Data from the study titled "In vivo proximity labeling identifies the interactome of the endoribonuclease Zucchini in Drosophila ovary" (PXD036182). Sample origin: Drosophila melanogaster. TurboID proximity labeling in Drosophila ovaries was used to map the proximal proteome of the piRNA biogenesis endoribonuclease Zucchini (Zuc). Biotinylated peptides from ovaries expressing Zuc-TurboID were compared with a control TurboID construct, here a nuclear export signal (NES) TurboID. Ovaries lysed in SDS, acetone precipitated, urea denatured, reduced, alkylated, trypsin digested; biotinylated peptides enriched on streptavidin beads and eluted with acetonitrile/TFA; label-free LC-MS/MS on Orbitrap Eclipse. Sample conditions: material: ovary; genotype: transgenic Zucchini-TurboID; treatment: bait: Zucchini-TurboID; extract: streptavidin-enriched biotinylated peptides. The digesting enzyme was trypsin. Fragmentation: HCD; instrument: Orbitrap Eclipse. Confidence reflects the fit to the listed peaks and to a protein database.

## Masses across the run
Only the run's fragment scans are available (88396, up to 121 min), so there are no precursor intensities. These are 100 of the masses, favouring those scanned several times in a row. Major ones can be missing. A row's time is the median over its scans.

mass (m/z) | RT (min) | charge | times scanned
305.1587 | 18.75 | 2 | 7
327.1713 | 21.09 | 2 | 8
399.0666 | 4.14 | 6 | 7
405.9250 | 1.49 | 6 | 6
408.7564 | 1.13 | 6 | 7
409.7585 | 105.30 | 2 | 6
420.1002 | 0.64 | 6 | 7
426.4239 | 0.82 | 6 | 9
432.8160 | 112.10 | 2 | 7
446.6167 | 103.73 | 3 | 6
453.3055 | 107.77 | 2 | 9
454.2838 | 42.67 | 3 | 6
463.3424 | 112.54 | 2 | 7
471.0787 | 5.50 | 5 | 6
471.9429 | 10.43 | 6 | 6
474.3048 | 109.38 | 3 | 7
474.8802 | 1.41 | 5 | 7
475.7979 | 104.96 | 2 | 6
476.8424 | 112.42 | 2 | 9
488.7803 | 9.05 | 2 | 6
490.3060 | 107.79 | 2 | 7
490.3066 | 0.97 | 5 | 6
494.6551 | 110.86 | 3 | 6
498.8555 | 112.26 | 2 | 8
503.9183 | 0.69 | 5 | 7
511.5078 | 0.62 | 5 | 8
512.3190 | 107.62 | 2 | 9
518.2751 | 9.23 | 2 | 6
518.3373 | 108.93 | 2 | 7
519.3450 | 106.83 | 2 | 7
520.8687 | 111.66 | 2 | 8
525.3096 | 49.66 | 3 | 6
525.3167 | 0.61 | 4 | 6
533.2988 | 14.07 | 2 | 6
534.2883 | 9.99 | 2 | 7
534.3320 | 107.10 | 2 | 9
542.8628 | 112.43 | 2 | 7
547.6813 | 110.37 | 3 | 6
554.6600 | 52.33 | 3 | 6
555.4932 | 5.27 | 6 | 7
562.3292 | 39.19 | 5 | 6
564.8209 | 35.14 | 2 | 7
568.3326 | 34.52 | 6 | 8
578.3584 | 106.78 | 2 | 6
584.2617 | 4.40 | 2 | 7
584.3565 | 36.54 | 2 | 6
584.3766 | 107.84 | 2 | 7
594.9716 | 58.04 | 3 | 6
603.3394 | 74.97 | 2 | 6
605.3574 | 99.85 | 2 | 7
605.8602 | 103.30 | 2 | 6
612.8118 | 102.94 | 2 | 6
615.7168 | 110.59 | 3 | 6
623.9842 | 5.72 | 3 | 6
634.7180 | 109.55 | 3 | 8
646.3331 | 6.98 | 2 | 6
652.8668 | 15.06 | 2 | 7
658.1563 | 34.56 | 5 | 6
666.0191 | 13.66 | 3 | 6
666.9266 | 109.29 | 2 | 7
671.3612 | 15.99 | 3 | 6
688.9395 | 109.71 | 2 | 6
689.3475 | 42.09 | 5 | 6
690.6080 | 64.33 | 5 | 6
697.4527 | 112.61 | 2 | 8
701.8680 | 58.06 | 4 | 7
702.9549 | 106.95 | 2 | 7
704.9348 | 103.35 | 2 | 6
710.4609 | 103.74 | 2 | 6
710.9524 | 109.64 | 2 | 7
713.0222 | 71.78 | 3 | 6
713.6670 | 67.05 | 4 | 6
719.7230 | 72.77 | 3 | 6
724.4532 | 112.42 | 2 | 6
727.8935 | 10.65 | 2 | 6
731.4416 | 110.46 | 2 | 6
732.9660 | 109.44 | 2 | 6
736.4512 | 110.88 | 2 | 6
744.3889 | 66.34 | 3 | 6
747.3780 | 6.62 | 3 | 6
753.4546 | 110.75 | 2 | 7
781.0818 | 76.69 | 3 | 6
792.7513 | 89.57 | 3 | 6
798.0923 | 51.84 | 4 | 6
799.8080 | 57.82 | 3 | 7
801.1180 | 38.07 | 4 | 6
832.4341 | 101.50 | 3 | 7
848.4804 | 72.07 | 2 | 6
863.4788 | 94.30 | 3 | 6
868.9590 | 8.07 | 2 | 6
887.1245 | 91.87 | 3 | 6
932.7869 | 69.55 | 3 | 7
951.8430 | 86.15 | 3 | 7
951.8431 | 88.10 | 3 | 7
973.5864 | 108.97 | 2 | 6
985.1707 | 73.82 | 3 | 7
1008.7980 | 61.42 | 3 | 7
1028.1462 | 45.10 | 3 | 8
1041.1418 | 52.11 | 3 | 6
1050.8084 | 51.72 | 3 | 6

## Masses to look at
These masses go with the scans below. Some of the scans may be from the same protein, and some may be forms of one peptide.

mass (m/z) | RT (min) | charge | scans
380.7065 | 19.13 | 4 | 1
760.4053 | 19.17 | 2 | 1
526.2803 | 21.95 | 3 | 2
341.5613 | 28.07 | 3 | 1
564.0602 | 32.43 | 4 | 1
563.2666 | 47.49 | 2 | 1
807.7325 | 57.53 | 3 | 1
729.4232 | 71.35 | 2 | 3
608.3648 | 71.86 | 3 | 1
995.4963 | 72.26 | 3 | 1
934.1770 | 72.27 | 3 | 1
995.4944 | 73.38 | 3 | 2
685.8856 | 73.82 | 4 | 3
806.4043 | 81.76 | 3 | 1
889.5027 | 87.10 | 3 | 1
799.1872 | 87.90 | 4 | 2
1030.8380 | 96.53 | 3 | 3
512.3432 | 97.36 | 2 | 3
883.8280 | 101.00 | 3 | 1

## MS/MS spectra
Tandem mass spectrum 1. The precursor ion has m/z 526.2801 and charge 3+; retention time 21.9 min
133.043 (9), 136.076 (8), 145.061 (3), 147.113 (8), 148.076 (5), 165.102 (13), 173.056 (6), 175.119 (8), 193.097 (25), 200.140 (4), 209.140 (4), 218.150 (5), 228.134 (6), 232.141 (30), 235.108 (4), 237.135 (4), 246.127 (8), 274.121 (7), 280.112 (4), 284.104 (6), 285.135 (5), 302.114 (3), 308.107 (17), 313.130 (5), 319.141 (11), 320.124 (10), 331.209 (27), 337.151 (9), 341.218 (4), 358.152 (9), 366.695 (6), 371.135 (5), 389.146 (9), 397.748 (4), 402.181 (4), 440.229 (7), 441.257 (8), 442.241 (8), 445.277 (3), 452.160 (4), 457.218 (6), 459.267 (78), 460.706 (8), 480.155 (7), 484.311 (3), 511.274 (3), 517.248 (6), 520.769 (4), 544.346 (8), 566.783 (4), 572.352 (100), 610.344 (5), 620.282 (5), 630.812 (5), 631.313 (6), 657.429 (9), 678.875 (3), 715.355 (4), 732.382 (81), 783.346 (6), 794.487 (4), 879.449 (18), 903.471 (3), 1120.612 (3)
Leading candidate: (cam)-YHVYYHLVQVAK [0.80]; or YH(cam)VYYHLVQVAK [0.05]
The fragments leave the site open.
Identified fragments for the first candidate: 193.097: a1+; 358.152: b2+; 657.429: y6+; 147.113: y1+; 460.706: b6++; 544.346: y5+; 136.076: immonium Y; 517.248: b7++; 457.218: b3+; 631.313: b9++ isotope; 783.346: b5+; 218.150: y2+; 620.282: b4+; 610.344: y10++; 630.812: b9++; 397.748: y7++; 200.140: y2-H2O+; 794.487: y7+; 566.783: b8++; 445.277: y4+; 1120.612: y9+; 678.875: y11++

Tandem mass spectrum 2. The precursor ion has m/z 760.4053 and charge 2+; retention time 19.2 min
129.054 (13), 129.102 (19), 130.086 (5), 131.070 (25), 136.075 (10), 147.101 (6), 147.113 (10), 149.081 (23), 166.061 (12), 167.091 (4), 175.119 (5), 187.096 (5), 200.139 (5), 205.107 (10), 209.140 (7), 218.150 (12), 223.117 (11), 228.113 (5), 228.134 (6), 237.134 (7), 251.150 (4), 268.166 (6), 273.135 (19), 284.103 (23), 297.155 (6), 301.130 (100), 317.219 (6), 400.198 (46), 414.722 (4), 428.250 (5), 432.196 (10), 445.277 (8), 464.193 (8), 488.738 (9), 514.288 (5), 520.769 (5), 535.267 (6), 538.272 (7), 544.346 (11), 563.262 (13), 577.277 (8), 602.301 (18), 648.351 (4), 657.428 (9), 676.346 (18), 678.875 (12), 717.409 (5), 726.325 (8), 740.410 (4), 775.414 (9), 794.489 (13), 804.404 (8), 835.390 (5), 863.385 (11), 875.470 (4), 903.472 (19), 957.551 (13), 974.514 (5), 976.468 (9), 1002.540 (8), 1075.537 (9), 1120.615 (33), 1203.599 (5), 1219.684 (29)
Leading candidate: YHVYYHLVQVAK [0.99]
Identified fragments: 301.130: b2+; 400.198: b3+; 1120.615: y9+; 1219.684: y10+; 129.102: y1-H2O+; 273.135: a2+; 602.301: b9++; 957.551: y8+; 563.262: b4+; 794.489: y7+; 218.150: y2+; 678.875: y11++; 863.385: b6+; 544.346: y5+; 432.196: b6++; 136.075: immonium Y; 147.113: y1+; 657.428: y6+; 1075.537: b8+; 488.738: b7++; 976.468: b7+; 577.277: internal-YYHL; 726.325: b5+; 464.193: internal-YYH; 445.277: y4+; 209.140: internal-HV-CO; 538.272: b8++; 237.134: internal-HV; 317.219: y3+; 535.267: a4+; 228.134: internal-VQ; 130.086: y1-NH3+; 835.390: a6+; 200.139: y2-H2O+; 428.250: y4-NH3+; 1203.599: b9+; 251.150: internal-HL

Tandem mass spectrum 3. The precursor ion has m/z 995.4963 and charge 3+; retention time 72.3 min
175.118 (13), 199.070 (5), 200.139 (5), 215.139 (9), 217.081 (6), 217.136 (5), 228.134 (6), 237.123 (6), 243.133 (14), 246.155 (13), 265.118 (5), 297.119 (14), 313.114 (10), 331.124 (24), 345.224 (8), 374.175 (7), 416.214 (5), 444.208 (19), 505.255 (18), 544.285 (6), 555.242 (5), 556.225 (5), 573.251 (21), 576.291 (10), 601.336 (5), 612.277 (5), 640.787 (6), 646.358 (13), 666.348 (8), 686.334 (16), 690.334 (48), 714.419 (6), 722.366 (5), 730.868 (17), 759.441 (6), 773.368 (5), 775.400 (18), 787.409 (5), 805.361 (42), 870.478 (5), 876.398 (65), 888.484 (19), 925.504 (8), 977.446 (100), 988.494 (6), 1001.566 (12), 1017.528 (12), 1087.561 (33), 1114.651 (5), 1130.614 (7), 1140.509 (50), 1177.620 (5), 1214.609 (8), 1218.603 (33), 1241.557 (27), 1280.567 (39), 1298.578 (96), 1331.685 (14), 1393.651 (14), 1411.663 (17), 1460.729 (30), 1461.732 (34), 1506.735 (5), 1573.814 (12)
Leading candidate: DTNLELSSKVMIELLGTYTADNAC(cam)VAR [0.99]
Identified fragments: 977.446: y9+; 1298.578: y12+; 876.398: y8+; 1140.509: y10+; 690.334: y6+; 805.361: y7+; 1280.567: y12-H2O+; 1461.732: b13+ isotope; 1218.603: b11+; 1087.561: b10+; 1460.729: b13+; 1241.557: y11+; 331.124: b3+; 573.251: b5+; 444.208: b4+; 505.255: y4+; 730.868: b13++; 1411.663: y13+; 686.334: b6+; 1393.651: y13-H2O+; 243.133: internal-LE; 1331.685: b12+; 175.118: y1+; 246.155: y2+; 1573.814: b14+; 313.114: b3-H2O+; 576.291: y5+; 215.139: internal-LE-CO; 666.348: b12++; 345.224: y3+; 374.175: internal-MIE; 988.494: b9+; 237.123: internal-TY-CO; 217.081: b2+; 544.285: b10++; 228.134: internal-NL; 640.787: y12-H2O++; 199.070: b2-H2O+; 773.368: b7+; 200.139: internal-NL-CO; 612.277: y11-H2O++; 416.214: a4+; 1506.735: y14-H2O+; 265.118: internal-TY; 555.242: b5-H2O+; 556.225: b5-NH3+; 787.409: b14++

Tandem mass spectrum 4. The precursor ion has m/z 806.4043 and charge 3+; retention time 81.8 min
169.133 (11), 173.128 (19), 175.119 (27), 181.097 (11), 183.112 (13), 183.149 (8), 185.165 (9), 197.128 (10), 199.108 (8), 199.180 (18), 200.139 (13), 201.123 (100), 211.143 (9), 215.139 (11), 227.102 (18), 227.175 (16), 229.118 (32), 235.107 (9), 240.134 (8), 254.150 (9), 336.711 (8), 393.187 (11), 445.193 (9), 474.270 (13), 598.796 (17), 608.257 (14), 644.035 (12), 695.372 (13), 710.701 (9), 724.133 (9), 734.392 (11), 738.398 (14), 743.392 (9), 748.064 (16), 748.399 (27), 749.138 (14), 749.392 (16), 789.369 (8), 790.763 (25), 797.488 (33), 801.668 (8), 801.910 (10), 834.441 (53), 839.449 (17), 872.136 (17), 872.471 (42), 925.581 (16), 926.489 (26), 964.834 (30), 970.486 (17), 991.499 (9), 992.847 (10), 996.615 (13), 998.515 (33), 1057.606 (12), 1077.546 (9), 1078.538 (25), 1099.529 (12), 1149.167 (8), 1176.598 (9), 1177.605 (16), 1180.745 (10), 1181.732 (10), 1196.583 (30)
Leading candidate: LLTFMQLAESSPEMTFETLTK [0.90]
Identified fragments: 1196.583: y10+; 199.180: a2+; 839.449: y7+; 970.486: y8+; 598.796: y10++; 227.175: b2+; 738.398: y6+; 1099.529: y9+; 734.392: b6+

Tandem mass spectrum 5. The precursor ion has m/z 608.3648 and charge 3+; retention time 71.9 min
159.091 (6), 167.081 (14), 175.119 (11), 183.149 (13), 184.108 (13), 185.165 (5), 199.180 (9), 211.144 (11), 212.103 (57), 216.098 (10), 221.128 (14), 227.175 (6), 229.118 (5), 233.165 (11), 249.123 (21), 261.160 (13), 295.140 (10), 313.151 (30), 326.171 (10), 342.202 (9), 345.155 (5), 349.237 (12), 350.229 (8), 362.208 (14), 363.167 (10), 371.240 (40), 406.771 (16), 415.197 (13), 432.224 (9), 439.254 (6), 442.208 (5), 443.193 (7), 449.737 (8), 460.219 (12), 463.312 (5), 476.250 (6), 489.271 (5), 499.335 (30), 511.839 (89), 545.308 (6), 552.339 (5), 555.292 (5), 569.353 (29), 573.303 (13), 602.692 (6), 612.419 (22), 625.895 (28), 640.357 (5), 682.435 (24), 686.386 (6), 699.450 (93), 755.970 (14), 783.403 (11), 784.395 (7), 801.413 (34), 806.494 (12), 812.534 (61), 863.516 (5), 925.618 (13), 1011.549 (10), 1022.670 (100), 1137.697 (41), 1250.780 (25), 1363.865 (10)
Leading candidate: PNTFLLDPLLSLKPVR [0.99]
Identified fragments: 1022.670: y9+; 699.450: y6+; 511.839: y9++; 812.534: y7+; 212.103: b2+; 1137.697: y10+; 371.240: y3+; 801.413: b7+; 499.335: y4+; 313.151: b3+; 569.353: y10++; 625.895: y11++; 1250.780: y11+; 682.435: y12++; 612.419: y5+; 249.123: internal-TF; 406.771: y7++; 755.970: y13++; 362.208: internal-TFL; 221.128: internal-TF-CO; 573.303: b5+; 183.149: internal-PL-CO; 184.108: a2+; 261.160: internal-FL; 925.618: y8+; 460.219: b4+; 806.494: y14++; 175.119: y1+; 233.165: internal-FL-CO; 211.144: internal-PL; 783.403: b7-H2O+; 1363.865: y12+; 295.140: b3-H2O+; 326.171: internal-LDP; 1011.549: b9+; 363.167: internal-NTF; 216.098: internal-NT; 432.224: a4+; 342.202: internal-LLD; 199.180: internal-LL-CO; 350.229: y6++; 443.193: b4-NH3+; 686.386: b6+; 476.250: internal-NTFL; 602.692: precursor-NH3+++; 545.308: a5+; 227.175: internal-LL; 439.254: internal-LLDP; 489.271: internal-FLLD; 229.118: internal-LD; 345.155: internal-NTF-H2O; 555.292: b5-H2O+; 863.516: y15++; 463.312: y8++; 442.208: b4-H2O+

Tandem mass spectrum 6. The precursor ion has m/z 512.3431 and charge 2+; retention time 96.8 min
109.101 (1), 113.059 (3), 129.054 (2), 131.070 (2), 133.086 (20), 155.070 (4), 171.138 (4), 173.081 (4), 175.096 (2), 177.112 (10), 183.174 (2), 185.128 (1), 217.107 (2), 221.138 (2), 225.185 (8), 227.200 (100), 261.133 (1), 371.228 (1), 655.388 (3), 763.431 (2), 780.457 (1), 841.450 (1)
Leading candidate: not identified

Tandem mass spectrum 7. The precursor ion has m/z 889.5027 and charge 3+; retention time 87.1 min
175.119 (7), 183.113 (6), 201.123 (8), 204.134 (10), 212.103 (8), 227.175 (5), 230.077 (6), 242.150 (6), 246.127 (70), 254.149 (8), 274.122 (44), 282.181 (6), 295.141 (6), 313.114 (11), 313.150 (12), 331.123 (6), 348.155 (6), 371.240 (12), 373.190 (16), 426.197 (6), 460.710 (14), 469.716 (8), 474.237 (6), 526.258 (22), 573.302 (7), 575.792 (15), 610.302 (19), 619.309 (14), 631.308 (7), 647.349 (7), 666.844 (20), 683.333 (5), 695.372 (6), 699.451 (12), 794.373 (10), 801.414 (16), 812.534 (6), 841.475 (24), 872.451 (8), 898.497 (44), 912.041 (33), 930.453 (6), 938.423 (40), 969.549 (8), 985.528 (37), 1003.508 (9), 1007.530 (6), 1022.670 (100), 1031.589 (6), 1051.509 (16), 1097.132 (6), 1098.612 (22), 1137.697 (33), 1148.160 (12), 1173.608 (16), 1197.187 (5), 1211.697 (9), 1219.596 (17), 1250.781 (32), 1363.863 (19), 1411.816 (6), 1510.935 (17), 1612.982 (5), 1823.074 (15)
Compared with scan 5, the neutral mass is about 843.41 Da heavier. Shared peaks include that scan's y1+, y3+, y6+, y7+, y9+, y10+, y11+ and y12+.
Leading candidate: C(cam)IVTALADPNTFLLDPLLSLKPVR [0.99]
Identified fragments: 1022.670: y9+; 246.127: a2+; 274.122: b2+; 1137.697: y10+; 912.041: y16++; 1250.781: y11+; 1363.863: y12+; 1510.935: y13+; 373.190: b3+; 1823.074: y16+; 313.150: internal-PNT; 371.240: y3+; 699.451: y6+; 201.123: internal-VT; 212.103: internal-PN; 969.549: y17++; 175.119: y1+; 573.302: internal-PNTFL; 295.141: internal-PNT-H2O; 812.534: y7+; 183.113: internal-VT-H2O; 474.237: b4+; 1097.132: y20++; 227.175: internal-LL; 1197.187: y22++

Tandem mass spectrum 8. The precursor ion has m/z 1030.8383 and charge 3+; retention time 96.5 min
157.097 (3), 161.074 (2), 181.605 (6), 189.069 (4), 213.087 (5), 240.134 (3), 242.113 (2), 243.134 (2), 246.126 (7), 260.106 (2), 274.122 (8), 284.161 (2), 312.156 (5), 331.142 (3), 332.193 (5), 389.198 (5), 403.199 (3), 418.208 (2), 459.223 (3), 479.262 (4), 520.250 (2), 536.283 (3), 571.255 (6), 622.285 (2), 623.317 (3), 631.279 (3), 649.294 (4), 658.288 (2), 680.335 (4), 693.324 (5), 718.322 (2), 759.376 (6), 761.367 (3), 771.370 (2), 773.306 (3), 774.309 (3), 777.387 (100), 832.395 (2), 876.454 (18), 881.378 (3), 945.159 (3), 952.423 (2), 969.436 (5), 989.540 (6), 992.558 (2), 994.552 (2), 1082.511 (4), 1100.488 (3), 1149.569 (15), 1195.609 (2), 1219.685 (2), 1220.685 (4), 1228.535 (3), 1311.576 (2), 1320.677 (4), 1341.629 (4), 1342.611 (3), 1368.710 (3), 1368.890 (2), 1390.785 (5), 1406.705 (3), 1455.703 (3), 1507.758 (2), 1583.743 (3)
Leading candidate: GMAPDVFYAFELLETSGIC(cam)IVPGSGFGQK [0.99]
Identified fragments: 777.387: y8+; 876.454: y9+; 1149.569: y11+; 274.122: internal-IC(cam); 246.126: internal-IC(cam)-CO; 989.540: y10+; 759.376: y8-H2O+; 571.255: b6+; 332.193: y3+; 389.198: y8++; 693.324: internal-PDVFYA; 312.156: internal-PDV; 213.087: internal-PD; 680.335: y7+; 1341.629: b12+; 189.069: b2+; 479.262: y4+; 1228.535: b11+; 536.283: y5+; 623.317: y6+; 881.378: b8+; 331.142: internal-GIC(cam); 1406.705: y14+; 459.223: internal-PDVF; 240.134: y4++; 1583.743: b14+; 161.074: a2+; 242.113: internal-PGS; 718.322: b7+; 952.423: b9+; 622.285: internal-PDVFY; 243.134: internal-EL; 260.106: b3+; 1507.758: y15+

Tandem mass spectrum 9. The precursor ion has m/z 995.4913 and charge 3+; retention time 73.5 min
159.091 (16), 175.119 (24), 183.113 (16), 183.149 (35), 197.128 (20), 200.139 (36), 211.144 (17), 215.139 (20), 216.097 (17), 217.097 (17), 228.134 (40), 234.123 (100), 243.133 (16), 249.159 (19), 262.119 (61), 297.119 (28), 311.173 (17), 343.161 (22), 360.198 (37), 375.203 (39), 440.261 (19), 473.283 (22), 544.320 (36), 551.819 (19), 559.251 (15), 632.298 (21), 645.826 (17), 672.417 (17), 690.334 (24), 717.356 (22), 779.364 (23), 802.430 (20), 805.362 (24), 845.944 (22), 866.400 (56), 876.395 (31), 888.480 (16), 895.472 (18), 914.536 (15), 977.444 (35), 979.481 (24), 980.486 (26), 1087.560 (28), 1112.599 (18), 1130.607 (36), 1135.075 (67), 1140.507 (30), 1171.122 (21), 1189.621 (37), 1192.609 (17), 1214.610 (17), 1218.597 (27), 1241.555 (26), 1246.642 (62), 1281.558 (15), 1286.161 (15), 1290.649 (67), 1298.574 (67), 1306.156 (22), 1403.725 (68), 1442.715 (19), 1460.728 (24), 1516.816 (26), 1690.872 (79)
The same precursor as scan 3. Shared peaks include that scan's y1+, y6+, y7+, y8+, y9+, y10+, y11+ and y12+.
Leading candidate: DTNLELSSKVMIELLGTYTADNAC(cam)VAR [0.90]
Identified fragments: 1298.574: y12+; 977.444: y9+; 876.395: y8+; 1140.507: y10+; 1087.560: b10+; 1218.597: b11+; 1241.555: y11+; 1460.728: b13+; 690.334: y6+; 175.119: y1+; 805.362: y7+; 1442.715: b13-H2O+; 1281.558: y12-NH3+

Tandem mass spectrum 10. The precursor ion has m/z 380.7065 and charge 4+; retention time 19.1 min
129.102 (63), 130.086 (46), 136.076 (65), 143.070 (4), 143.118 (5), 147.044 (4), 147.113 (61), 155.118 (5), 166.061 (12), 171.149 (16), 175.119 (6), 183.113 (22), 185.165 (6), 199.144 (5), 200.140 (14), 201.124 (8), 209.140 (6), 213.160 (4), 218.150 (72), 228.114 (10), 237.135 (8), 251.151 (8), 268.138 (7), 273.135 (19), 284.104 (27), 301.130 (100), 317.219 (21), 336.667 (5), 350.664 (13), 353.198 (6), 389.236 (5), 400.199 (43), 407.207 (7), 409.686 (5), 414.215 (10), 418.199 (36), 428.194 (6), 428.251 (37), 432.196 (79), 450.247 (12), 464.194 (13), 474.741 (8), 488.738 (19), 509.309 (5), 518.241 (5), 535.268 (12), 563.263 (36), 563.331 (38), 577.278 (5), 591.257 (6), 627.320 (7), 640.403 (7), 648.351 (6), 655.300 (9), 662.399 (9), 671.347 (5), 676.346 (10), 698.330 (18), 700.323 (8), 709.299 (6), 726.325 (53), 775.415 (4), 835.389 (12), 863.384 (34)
The same neutral mass as scan 2, at another charge and at about the same time. Shared peaks include that scan's b4+, b5+, b6+, b6++, b7++, y1+, y2+ and y3+.
Leading candidate: YHVYYHLVQVAK [0.99]
Identified fragments: 301.130: b2+; 432.196: b6++; 218.150: y2+; 136.076: immonium Y; 129.102: y1-H2O+; 147.113: y1+; 726.325: b5+; 130.086: y1-NH3+; 400.199: b3+; 428.251: y4-NH3+; 563.263: b4+; 863.384: b6+; 317.219: y3+; 273.135: a2+; 488.738: b7++; 698.330: a5+; 200.140: y2-H2O+; 464.194: internal-YYH; 535.268: a4+; 835.389: a6+; 414.215: internal-YHL; 201.124: y2-NH3+; 237.135: internal-HV; 251.151: internal-HL; 640.403: y6-NH3+; 185.165: internal-LV-CO; 209.140: internal-HV-CO; 389.236: y7-NH3++; 577.278: internal-YYHL; 213.160: internal-LV

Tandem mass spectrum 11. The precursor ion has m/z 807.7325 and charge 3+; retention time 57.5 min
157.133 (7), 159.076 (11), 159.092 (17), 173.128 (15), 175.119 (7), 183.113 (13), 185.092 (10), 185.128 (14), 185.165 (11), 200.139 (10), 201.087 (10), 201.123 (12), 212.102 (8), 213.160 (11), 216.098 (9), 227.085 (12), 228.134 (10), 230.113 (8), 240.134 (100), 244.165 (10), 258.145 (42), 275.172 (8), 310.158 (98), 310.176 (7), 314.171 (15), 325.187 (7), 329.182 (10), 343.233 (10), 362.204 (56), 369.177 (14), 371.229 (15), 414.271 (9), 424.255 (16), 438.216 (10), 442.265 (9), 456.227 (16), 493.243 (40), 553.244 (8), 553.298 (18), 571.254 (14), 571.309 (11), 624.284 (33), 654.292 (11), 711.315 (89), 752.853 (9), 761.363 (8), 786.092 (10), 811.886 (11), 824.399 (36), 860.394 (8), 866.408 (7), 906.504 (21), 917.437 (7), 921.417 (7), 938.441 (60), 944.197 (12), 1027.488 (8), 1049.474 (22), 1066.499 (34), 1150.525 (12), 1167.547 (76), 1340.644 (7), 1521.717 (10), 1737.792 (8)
Leading candidate: GTVLAELDTK(bio)TQNLSMMSQK [0.90]
Identified fragments: 240.134: b3-H2O+; 711.315: y6+; 1167.547: y10+; 938.441: y8+; 362.204: y3+; 258.145: b3+; 493.243: y4+; 824.399: y7+; 1066.499: y9+; 624.284: y5+; 1049.474: y9-NH3+; 553.298: b6-H2O+; 456.227: internal-TK(bio); 424.255: b5-H2O+; 173.128: internal-TV-CO; 314.171: internal-LAE; 371.229: b4+; 571.254: internal-DTK(bio); 185.128: internal-LA; 183.113: internal-TV-H2O; 201.123: internal-TV; 1150.525: y10-NH3+; 185.165: internal-VL-CO; 811.886: y12++; 213.160: internal-VL; 571.309: b6+; 159.076: b2+; 200.139: internal-NL-CO; 1521.717: y11+; 201.087: internal-AE; 343.233: a4+; 228.134: internal-NL; 438.216: internal-TK(bio)-H2O; 216.098: internal-SQ; 442.265: b5+; 414.271: a5+; 752.853: y11-NH3++; 553.244: internal-DTK(bio)-H2O; 761.363: y11++; 230.113: internal-TQ; 1737.792: y13+; 860.394: y13-H2O++; 275.172: y2+; 212.102: internal-TQ-H2O; 917.437: y14-NH3++; 921.417: y8-NH3+; 157.133: internal-LA-CO

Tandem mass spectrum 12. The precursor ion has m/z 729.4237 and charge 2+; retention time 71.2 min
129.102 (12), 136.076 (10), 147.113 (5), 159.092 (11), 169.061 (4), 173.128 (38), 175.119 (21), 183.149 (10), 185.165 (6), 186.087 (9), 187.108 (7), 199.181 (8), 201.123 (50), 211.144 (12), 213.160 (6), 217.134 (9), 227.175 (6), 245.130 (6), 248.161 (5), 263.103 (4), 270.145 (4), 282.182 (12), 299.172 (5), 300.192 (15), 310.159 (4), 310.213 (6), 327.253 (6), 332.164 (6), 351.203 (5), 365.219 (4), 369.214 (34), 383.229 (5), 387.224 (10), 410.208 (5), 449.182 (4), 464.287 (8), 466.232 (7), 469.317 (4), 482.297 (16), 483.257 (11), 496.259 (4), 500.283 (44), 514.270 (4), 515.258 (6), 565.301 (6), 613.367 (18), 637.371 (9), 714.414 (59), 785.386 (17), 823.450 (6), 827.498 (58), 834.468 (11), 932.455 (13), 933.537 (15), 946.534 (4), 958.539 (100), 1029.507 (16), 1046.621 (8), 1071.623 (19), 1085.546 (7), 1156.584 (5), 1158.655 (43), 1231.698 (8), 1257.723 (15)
Leading candidate: SIVSIMITIPLDR [0.99]
Identified fragments: 958.539: y8+; 714.414: y6+; 827.498: y7+; 201.123: b2+; 500.283: y4+; 1158.655: y10+; 173.128: a2+; 369.214: b4-H2O+; 175.119: y1+; 1071.623: y9+; 613.367: y5+; 482.297: b5-H2O+; 1257.723: y11+; 300.192: b3+; 282.182: b3-H2O+; 211.144: internal-IP; 483.257: y4-NH3+; 183.149: internal-IP-CO; 387.224: b4+; 187.108: internal-VS; 245.130: internal-IM; 213.160: internal-IV; 185.165: internal-IV-CO; 332.164: internal-SIM

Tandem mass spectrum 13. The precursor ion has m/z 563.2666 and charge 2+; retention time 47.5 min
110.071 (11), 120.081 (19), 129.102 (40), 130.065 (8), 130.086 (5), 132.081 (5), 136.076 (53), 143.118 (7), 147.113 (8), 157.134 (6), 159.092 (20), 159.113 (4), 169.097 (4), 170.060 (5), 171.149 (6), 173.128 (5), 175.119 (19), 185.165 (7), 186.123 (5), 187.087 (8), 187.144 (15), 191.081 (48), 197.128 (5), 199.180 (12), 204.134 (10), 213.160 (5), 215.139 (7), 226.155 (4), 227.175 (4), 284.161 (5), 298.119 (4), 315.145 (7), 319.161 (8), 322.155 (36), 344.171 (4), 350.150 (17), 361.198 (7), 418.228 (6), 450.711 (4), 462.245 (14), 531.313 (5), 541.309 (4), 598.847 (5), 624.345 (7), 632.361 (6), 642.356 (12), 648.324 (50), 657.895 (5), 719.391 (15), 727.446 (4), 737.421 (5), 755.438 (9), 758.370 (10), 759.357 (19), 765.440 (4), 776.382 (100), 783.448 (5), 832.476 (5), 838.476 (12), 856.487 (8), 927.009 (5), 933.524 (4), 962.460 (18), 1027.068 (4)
Leading candidate: YWQWTWR [0.99]
Identified fragments: 776.382: y5+; 136.076: immonium Y; 648.324: y4+; 322.155: a2+; 159.092: immonium W; 759.357: y5-NH3+; 175.119: y1+; 962.460: y6+; 350.150: b2+; 462.245: y3+; 758.370: y5-H2O+; 315.145: internal-WQ; 361.198: y2+; 344.171: y2-NH3+
Likely co-fragmented peptide: LRDGVTLTLSTLVDGK/3 at m/z 563.32, with 147.113: y1+; 204.134: y2+; 319.161: y3+; 418.228: y4+; 531.313: y5+; 541.309: b5+; 632.361: y6+; 642.356: b6+; 719.391: y7+; 755.438: b7+; 832.476: y8+; 856.487: b8+; 933.524: y9+

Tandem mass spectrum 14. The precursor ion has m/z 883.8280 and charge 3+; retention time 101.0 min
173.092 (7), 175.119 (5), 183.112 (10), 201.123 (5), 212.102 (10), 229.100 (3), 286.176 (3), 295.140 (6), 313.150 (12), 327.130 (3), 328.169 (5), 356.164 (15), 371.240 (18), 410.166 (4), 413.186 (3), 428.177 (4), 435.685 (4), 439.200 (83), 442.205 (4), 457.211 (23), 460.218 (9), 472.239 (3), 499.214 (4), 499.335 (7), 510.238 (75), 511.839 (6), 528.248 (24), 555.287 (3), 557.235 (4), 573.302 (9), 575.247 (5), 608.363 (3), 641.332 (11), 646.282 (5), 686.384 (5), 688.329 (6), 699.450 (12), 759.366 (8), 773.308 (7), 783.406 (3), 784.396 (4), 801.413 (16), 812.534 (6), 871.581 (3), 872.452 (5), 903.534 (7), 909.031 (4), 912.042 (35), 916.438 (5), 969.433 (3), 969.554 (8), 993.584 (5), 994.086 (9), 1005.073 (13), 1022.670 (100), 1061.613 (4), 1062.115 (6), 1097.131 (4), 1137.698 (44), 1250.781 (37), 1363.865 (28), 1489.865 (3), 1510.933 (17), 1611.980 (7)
Relative to scan 7, the neutral mass is about 17.02 Da lighter. Recurring here: scan 7's y9+, y10+, y11+, y12+, y13+, y16++, y17++ and y20++. Shifted by that mass: scan 7's b3+ to 356.164, b4+ to 457.211.
Leading candidate: C(pyrocam)IVTALADPNTFLLDPLLSLKPVR [0.70]
Identified fragments: 1022.670: y9+; 439.200: b4-H2O+; 510.238: b5-H2O+; 1137.698: y10+; 1250.781: y11+; 912.042: y16++; 1363.865: y12+; 528.248: b5+; 457.211: b4+; 371.240: y3+; 1510.933: y13+; 356.164: b3+; 1005.073: y18++; 313.150: internal-PNT; 699.450: y6+; 641.332: b6+; 212.102: internal-PN; 183.112: internal-VT-H2O; 573.302: internal-PNTFL; 460.218: internal-PNTF; 969.554: y17++; 903.534: y16-NH3++; 1611.980: y14+; 173.092: internal-TA; 499.335: y4+; 295.140: internal-PNT-H2O; 511.839: y9++; 1062.115: y19++ isotope; 812.534: y7+; 201.123: internal-VT; 328.169: a3+; 686.384: internal-PNTFLL; 175.119: y1+; 1061.613: y19++; 428.177: internal-DPNT; 1097.131: y20++; 327.130: internal-DPN; 229.100: a2+; 286.176: internal-TAL

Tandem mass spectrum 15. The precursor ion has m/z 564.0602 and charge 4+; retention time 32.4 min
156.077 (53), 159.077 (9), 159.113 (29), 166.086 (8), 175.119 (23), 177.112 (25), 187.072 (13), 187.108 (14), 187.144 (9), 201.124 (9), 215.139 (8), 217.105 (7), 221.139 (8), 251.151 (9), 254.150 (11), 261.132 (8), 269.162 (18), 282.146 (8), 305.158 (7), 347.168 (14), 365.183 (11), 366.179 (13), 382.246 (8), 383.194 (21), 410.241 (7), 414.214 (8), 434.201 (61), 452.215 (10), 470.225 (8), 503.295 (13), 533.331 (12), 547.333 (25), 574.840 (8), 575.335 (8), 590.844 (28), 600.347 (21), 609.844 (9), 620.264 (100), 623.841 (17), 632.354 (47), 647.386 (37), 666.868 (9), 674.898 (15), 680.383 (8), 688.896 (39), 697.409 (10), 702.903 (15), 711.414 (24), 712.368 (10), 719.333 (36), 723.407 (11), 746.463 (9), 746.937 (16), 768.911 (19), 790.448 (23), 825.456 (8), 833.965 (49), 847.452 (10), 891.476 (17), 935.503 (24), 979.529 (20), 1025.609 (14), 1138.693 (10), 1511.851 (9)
Leading candidate: EGLTSVSSAQLDLARSQKLIH [0.99]
Identified fragments: 156.077: y1+; 833.965: y15++; 647.386: y11++; 590.844: y10++; 711.414: y12++; 790.448: y14++; 383.194: b4-H2O+; 269.162: y2+; 746.937: y13++; 702.903: y12-NH3++; 187.072: b2+; 533.331: y9++; 251.151: y2-H2O+; 159.077: a2+; 382.246: y3+; 825.456: y15-NH3++; 470.225: b5-H2O+; 282.146: b3-H2O+

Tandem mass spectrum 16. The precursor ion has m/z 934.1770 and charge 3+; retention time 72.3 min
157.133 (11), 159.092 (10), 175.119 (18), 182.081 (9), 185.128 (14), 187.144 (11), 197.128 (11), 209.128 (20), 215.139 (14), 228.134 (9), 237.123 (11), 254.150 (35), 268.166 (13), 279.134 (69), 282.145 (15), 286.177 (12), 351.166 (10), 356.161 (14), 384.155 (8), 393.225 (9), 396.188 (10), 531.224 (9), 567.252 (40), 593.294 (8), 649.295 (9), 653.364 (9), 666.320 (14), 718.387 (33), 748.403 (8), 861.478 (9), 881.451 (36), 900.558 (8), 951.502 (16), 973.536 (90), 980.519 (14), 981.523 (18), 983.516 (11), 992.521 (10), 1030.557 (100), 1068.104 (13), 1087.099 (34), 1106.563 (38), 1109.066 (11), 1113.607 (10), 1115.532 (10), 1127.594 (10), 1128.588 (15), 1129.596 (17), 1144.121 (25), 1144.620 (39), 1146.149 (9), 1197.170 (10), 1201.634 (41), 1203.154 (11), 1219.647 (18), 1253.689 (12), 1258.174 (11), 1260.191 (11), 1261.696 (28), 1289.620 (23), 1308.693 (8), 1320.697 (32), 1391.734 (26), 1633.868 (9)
Leading candidate: ALTLDNINPNFIAMEYAVRGPLVIR [0.90]
Identified fragments: 1030.557: y18++; 973.536: y17++; 1201.634: y21++; 1144.620: y20++ isotope; 1087.099: y19++; 1144.121: y20++; 175.119: y1+; 185.128: b2+; 268.166: b3-H2O+; 286.177: b3+; 1258.174: y22++; 157.133: a2+; 1308.693: y23++

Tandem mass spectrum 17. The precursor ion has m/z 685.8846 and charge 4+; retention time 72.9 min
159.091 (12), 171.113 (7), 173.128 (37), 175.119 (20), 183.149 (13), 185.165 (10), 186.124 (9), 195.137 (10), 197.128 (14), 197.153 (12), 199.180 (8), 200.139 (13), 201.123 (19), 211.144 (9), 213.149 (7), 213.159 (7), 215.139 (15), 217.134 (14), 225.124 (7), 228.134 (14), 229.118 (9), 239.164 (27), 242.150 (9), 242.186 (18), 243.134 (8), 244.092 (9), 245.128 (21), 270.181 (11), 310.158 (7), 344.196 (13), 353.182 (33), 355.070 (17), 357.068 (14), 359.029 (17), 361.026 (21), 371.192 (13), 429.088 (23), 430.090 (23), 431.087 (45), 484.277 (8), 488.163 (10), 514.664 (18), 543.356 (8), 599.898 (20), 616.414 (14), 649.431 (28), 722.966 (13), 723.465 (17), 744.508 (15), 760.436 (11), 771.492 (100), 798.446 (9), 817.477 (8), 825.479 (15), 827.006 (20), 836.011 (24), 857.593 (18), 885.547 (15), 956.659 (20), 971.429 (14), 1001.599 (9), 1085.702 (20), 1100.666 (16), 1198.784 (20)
Leading candidate: ELQINEDEVEPFVIEVLKTKLVR [0.99]
Identified fragments: 771.492: y13++; 353.182: b3-H2O+; 649.431: y11++; 836.011: y14++; 245.128: internal-PF; 1198.784: y10+; 956.659: y8+; 599.898: y10++; 175.119: y1+; 827.006: y14-H2O++; 1085.702: y9+; 201.123: internal-EV-CO; 514.664: y13+++; 857.593: y7+; 242.186: internal-LK; 723.465: y12++ isotope; 215.139: a2+; 744.508: y6+; 885.547: y15++; 616.414: y5+; 971.429: b8+; 217.134: internal-PF-CO; 228.134: internal-IN; 200.139: internal-IN-CO; 722.966: y12++; 371.192: b3+; 344.196: internal-PFV; 488.163: internal-NEDE; 185.165: internal-VI-CO; 229.118: internal-EV; 244.092: internal-NE; 242.150: internal-LQ; 243.134: b2+; 543.356: y9++; 484.277: b4+; 213.159: internal-VI; 225.124: b2-H2O+

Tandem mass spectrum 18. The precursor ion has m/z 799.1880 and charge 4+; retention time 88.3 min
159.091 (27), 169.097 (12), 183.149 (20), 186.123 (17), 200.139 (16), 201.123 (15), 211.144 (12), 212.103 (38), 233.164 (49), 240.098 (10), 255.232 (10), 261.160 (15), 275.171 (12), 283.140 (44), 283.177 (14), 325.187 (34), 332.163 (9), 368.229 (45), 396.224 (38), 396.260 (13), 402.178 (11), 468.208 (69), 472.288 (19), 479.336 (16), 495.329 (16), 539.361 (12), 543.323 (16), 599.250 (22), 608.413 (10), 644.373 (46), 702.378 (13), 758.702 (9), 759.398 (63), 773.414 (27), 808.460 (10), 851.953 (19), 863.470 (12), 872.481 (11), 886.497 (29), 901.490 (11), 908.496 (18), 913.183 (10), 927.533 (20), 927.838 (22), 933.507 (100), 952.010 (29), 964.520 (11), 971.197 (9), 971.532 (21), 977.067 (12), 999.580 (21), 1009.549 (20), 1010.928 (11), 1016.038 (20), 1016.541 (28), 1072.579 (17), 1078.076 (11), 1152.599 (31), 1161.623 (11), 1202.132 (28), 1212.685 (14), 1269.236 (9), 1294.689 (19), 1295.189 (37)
Leading candidate: APNLPLGKVC(cam)LQSLWRLFNNLDTASPLR [0.99]
Identified fragments: 933.507: y24+++; 759.398: y7+; 644.373: y6+; 368.229: y3-NH3+; 283.140: b3+; 212.103: internal-PN; 396.224: b4+; 1295.189: y22++ isotope; 325.187: internal-PNL; 1152.599: y19++; 952.010: y16++; 1202.132: y20++; 1016.541: y17++ isotope; 159.091: immonium W; 971.532: y25+++ isotope; 183.149: internal-LP-CO; 1016.038: y17++; 851.953: y14++; 1294.689: y22++; 472.288: y4+; 908.496: y15++; 1072.579: y18++; 186.123: internal-GK; 495.329: internal-PLGKV; 543.323: y5+; 201.123: internal-SL; 396.260: internal-PLGK; 863.470: y22+++; 169.097: b2+; 211.144: internal-LP; 872.481: y8+; 402.178: internal-C(cam)LQ; 1161.623: b20++; 971.197: y25+++
Likely co-fragmented peptide: IFNTWMGDPGKVLLLEEVVKVIQEEKLLANVDVAGK/5 at m/z 799.85, with 261.160: b2+; 275.171: y3+; 702.378: y7+; 773.414: y8+; 886.497: y9+; 999.580: y10+

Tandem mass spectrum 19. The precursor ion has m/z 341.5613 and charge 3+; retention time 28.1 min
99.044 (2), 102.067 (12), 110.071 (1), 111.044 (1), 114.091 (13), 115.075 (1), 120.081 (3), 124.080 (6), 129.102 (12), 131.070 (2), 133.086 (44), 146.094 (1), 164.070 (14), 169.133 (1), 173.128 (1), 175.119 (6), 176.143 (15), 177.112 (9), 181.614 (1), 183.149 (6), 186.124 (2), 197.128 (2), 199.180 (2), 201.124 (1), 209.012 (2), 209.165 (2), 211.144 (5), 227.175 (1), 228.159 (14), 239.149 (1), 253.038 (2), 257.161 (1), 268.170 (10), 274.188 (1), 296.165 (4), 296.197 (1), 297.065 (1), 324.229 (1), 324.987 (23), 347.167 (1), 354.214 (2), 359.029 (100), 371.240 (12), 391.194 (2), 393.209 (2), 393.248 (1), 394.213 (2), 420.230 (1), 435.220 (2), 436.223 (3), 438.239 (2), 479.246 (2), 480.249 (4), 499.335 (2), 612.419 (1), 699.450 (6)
Against scan 5, this peptide measures about 800.41 Da lighter. Shared peaks include that scan's y1+, y3+, y4+, y5+ and y6+. Moved by the same mass: scan 5's b9+ to 211.144 (b2+ here).
Leading candidate: PLLSLKPVR [0.90]
Identified fragments: 371.240: y3+; 175.119: y1+; 183.149: a2+; 699.450: y6+; 211.144: b2+; 499.335: y4+; 354.214: y3-NH3+; 186.124: y3++; 274.188: y2+; 612.419: y5+; 324.229: b3+; 393.248: b4-H2O+; 257.161: y2-NH3+

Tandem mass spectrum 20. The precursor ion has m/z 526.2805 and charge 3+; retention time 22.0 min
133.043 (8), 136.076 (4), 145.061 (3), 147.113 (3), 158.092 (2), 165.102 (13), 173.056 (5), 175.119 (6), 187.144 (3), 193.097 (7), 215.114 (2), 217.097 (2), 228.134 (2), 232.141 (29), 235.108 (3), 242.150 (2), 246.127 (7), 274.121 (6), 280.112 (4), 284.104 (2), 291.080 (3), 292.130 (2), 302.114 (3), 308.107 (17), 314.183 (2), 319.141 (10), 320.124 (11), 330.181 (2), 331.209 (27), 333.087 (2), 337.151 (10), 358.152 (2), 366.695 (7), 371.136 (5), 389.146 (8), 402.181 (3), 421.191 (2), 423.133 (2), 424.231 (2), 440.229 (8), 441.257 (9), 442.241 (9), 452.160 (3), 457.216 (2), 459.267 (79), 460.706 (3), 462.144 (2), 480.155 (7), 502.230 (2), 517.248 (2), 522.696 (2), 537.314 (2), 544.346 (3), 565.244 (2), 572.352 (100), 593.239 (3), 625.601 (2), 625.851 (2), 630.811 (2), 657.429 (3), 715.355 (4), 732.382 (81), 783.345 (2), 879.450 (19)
Leading candidate: (cam)-YHVYYHLVQVAK [0.35]
Identified fragments: 193.097: a1+; 136.076: immonium Y; 147.113: y1+; 657.429: y6+; 544.346: y5+; 460.706: b6++; 358.152: b2+; 630.811: b9++; 517.248: b7++; 457.216: b3+; 783.345: b5+

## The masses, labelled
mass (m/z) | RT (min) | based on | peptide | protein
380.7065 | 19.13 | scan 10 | YHVYYHLVQVAK | eIF3m
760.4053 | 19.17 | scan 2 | YHVYYHLVQVAK | eIF3m
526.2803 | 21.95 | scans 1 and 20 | (cam)-YHVYYHLVQVAK (site uncertain) | eIF3m
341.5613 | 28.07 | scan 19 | PLLSLKPVR | eIF3m
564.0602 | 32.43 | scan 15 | EGLTSVSSAQLDLARSQKLIH | eIF3m
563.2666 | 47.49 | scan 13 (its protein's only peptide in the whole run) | YWQWTWR | Transporter (A0A0B4K7V4) (rests on one peptide)
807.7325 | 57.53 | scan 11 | GTVLAELDTK(bio)TQNLSMMSQK | Sec22
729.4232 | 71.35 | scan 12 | SIVSIMITIPLDR | eIF3m
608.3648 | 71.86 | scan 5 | PNTFLLDPLLSLKPVR | eIF3m
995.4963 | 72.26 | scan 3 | DTNLELSSKVMIELLGTYTADNAC(cam)VAR | eIF3m
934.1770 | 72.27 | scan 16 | ALTLDNINPNFIAMEYAVRGPLVIR | Alat
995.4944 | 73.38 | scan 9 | DTNLELSSKVMIELLGTYTADNAC(cam)VAR | eIF3m
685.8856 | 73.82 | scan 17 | ELQINEDEVEPFVIEVLKTKLVR | eIF3m
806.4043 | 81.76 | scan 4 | LLTFMQLAESSPEMTFETLTK | eIF3m
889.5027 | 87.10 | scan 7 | C(cam)IVTALADPNTFLLDPLLSLKPVR | eIF3m
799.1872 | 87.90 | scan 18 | APNLPLGKVC(cam)LQSLWRLFNNLDTASPLR | eIF3m
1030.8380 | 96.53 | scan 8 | GMAPDVFYAFELLETSGIC(cam)IVPGSGFGQK | Alat
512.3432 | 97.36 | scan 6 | unassigned | -
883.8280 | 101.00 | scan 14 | C(pyrocam)IVTALADPNTFLLDPLLSLKPVR (uncertain) | eIF3m, if the peptide is right

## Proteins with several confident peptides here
- Scans 1, 2, 3, 4, 5, 7, 9, 10, 12, 15, 17, 18 and 19: 10 peptides of Eukaryotic translation initiation factor 3 subunit M (eIF3m, Q7JVI3). These scans cover residues 68-80, 95-134, 176-202, 208-231, 280-323 and 367-387 of its 387 residues. Scans 14 and 20 may belong here too.
- Scans 8 and 16: 2 peptides of alanine transaminase (Alat, Q9VYD9). These scans cover residues 100-124 and 511-539 of its 575 residues.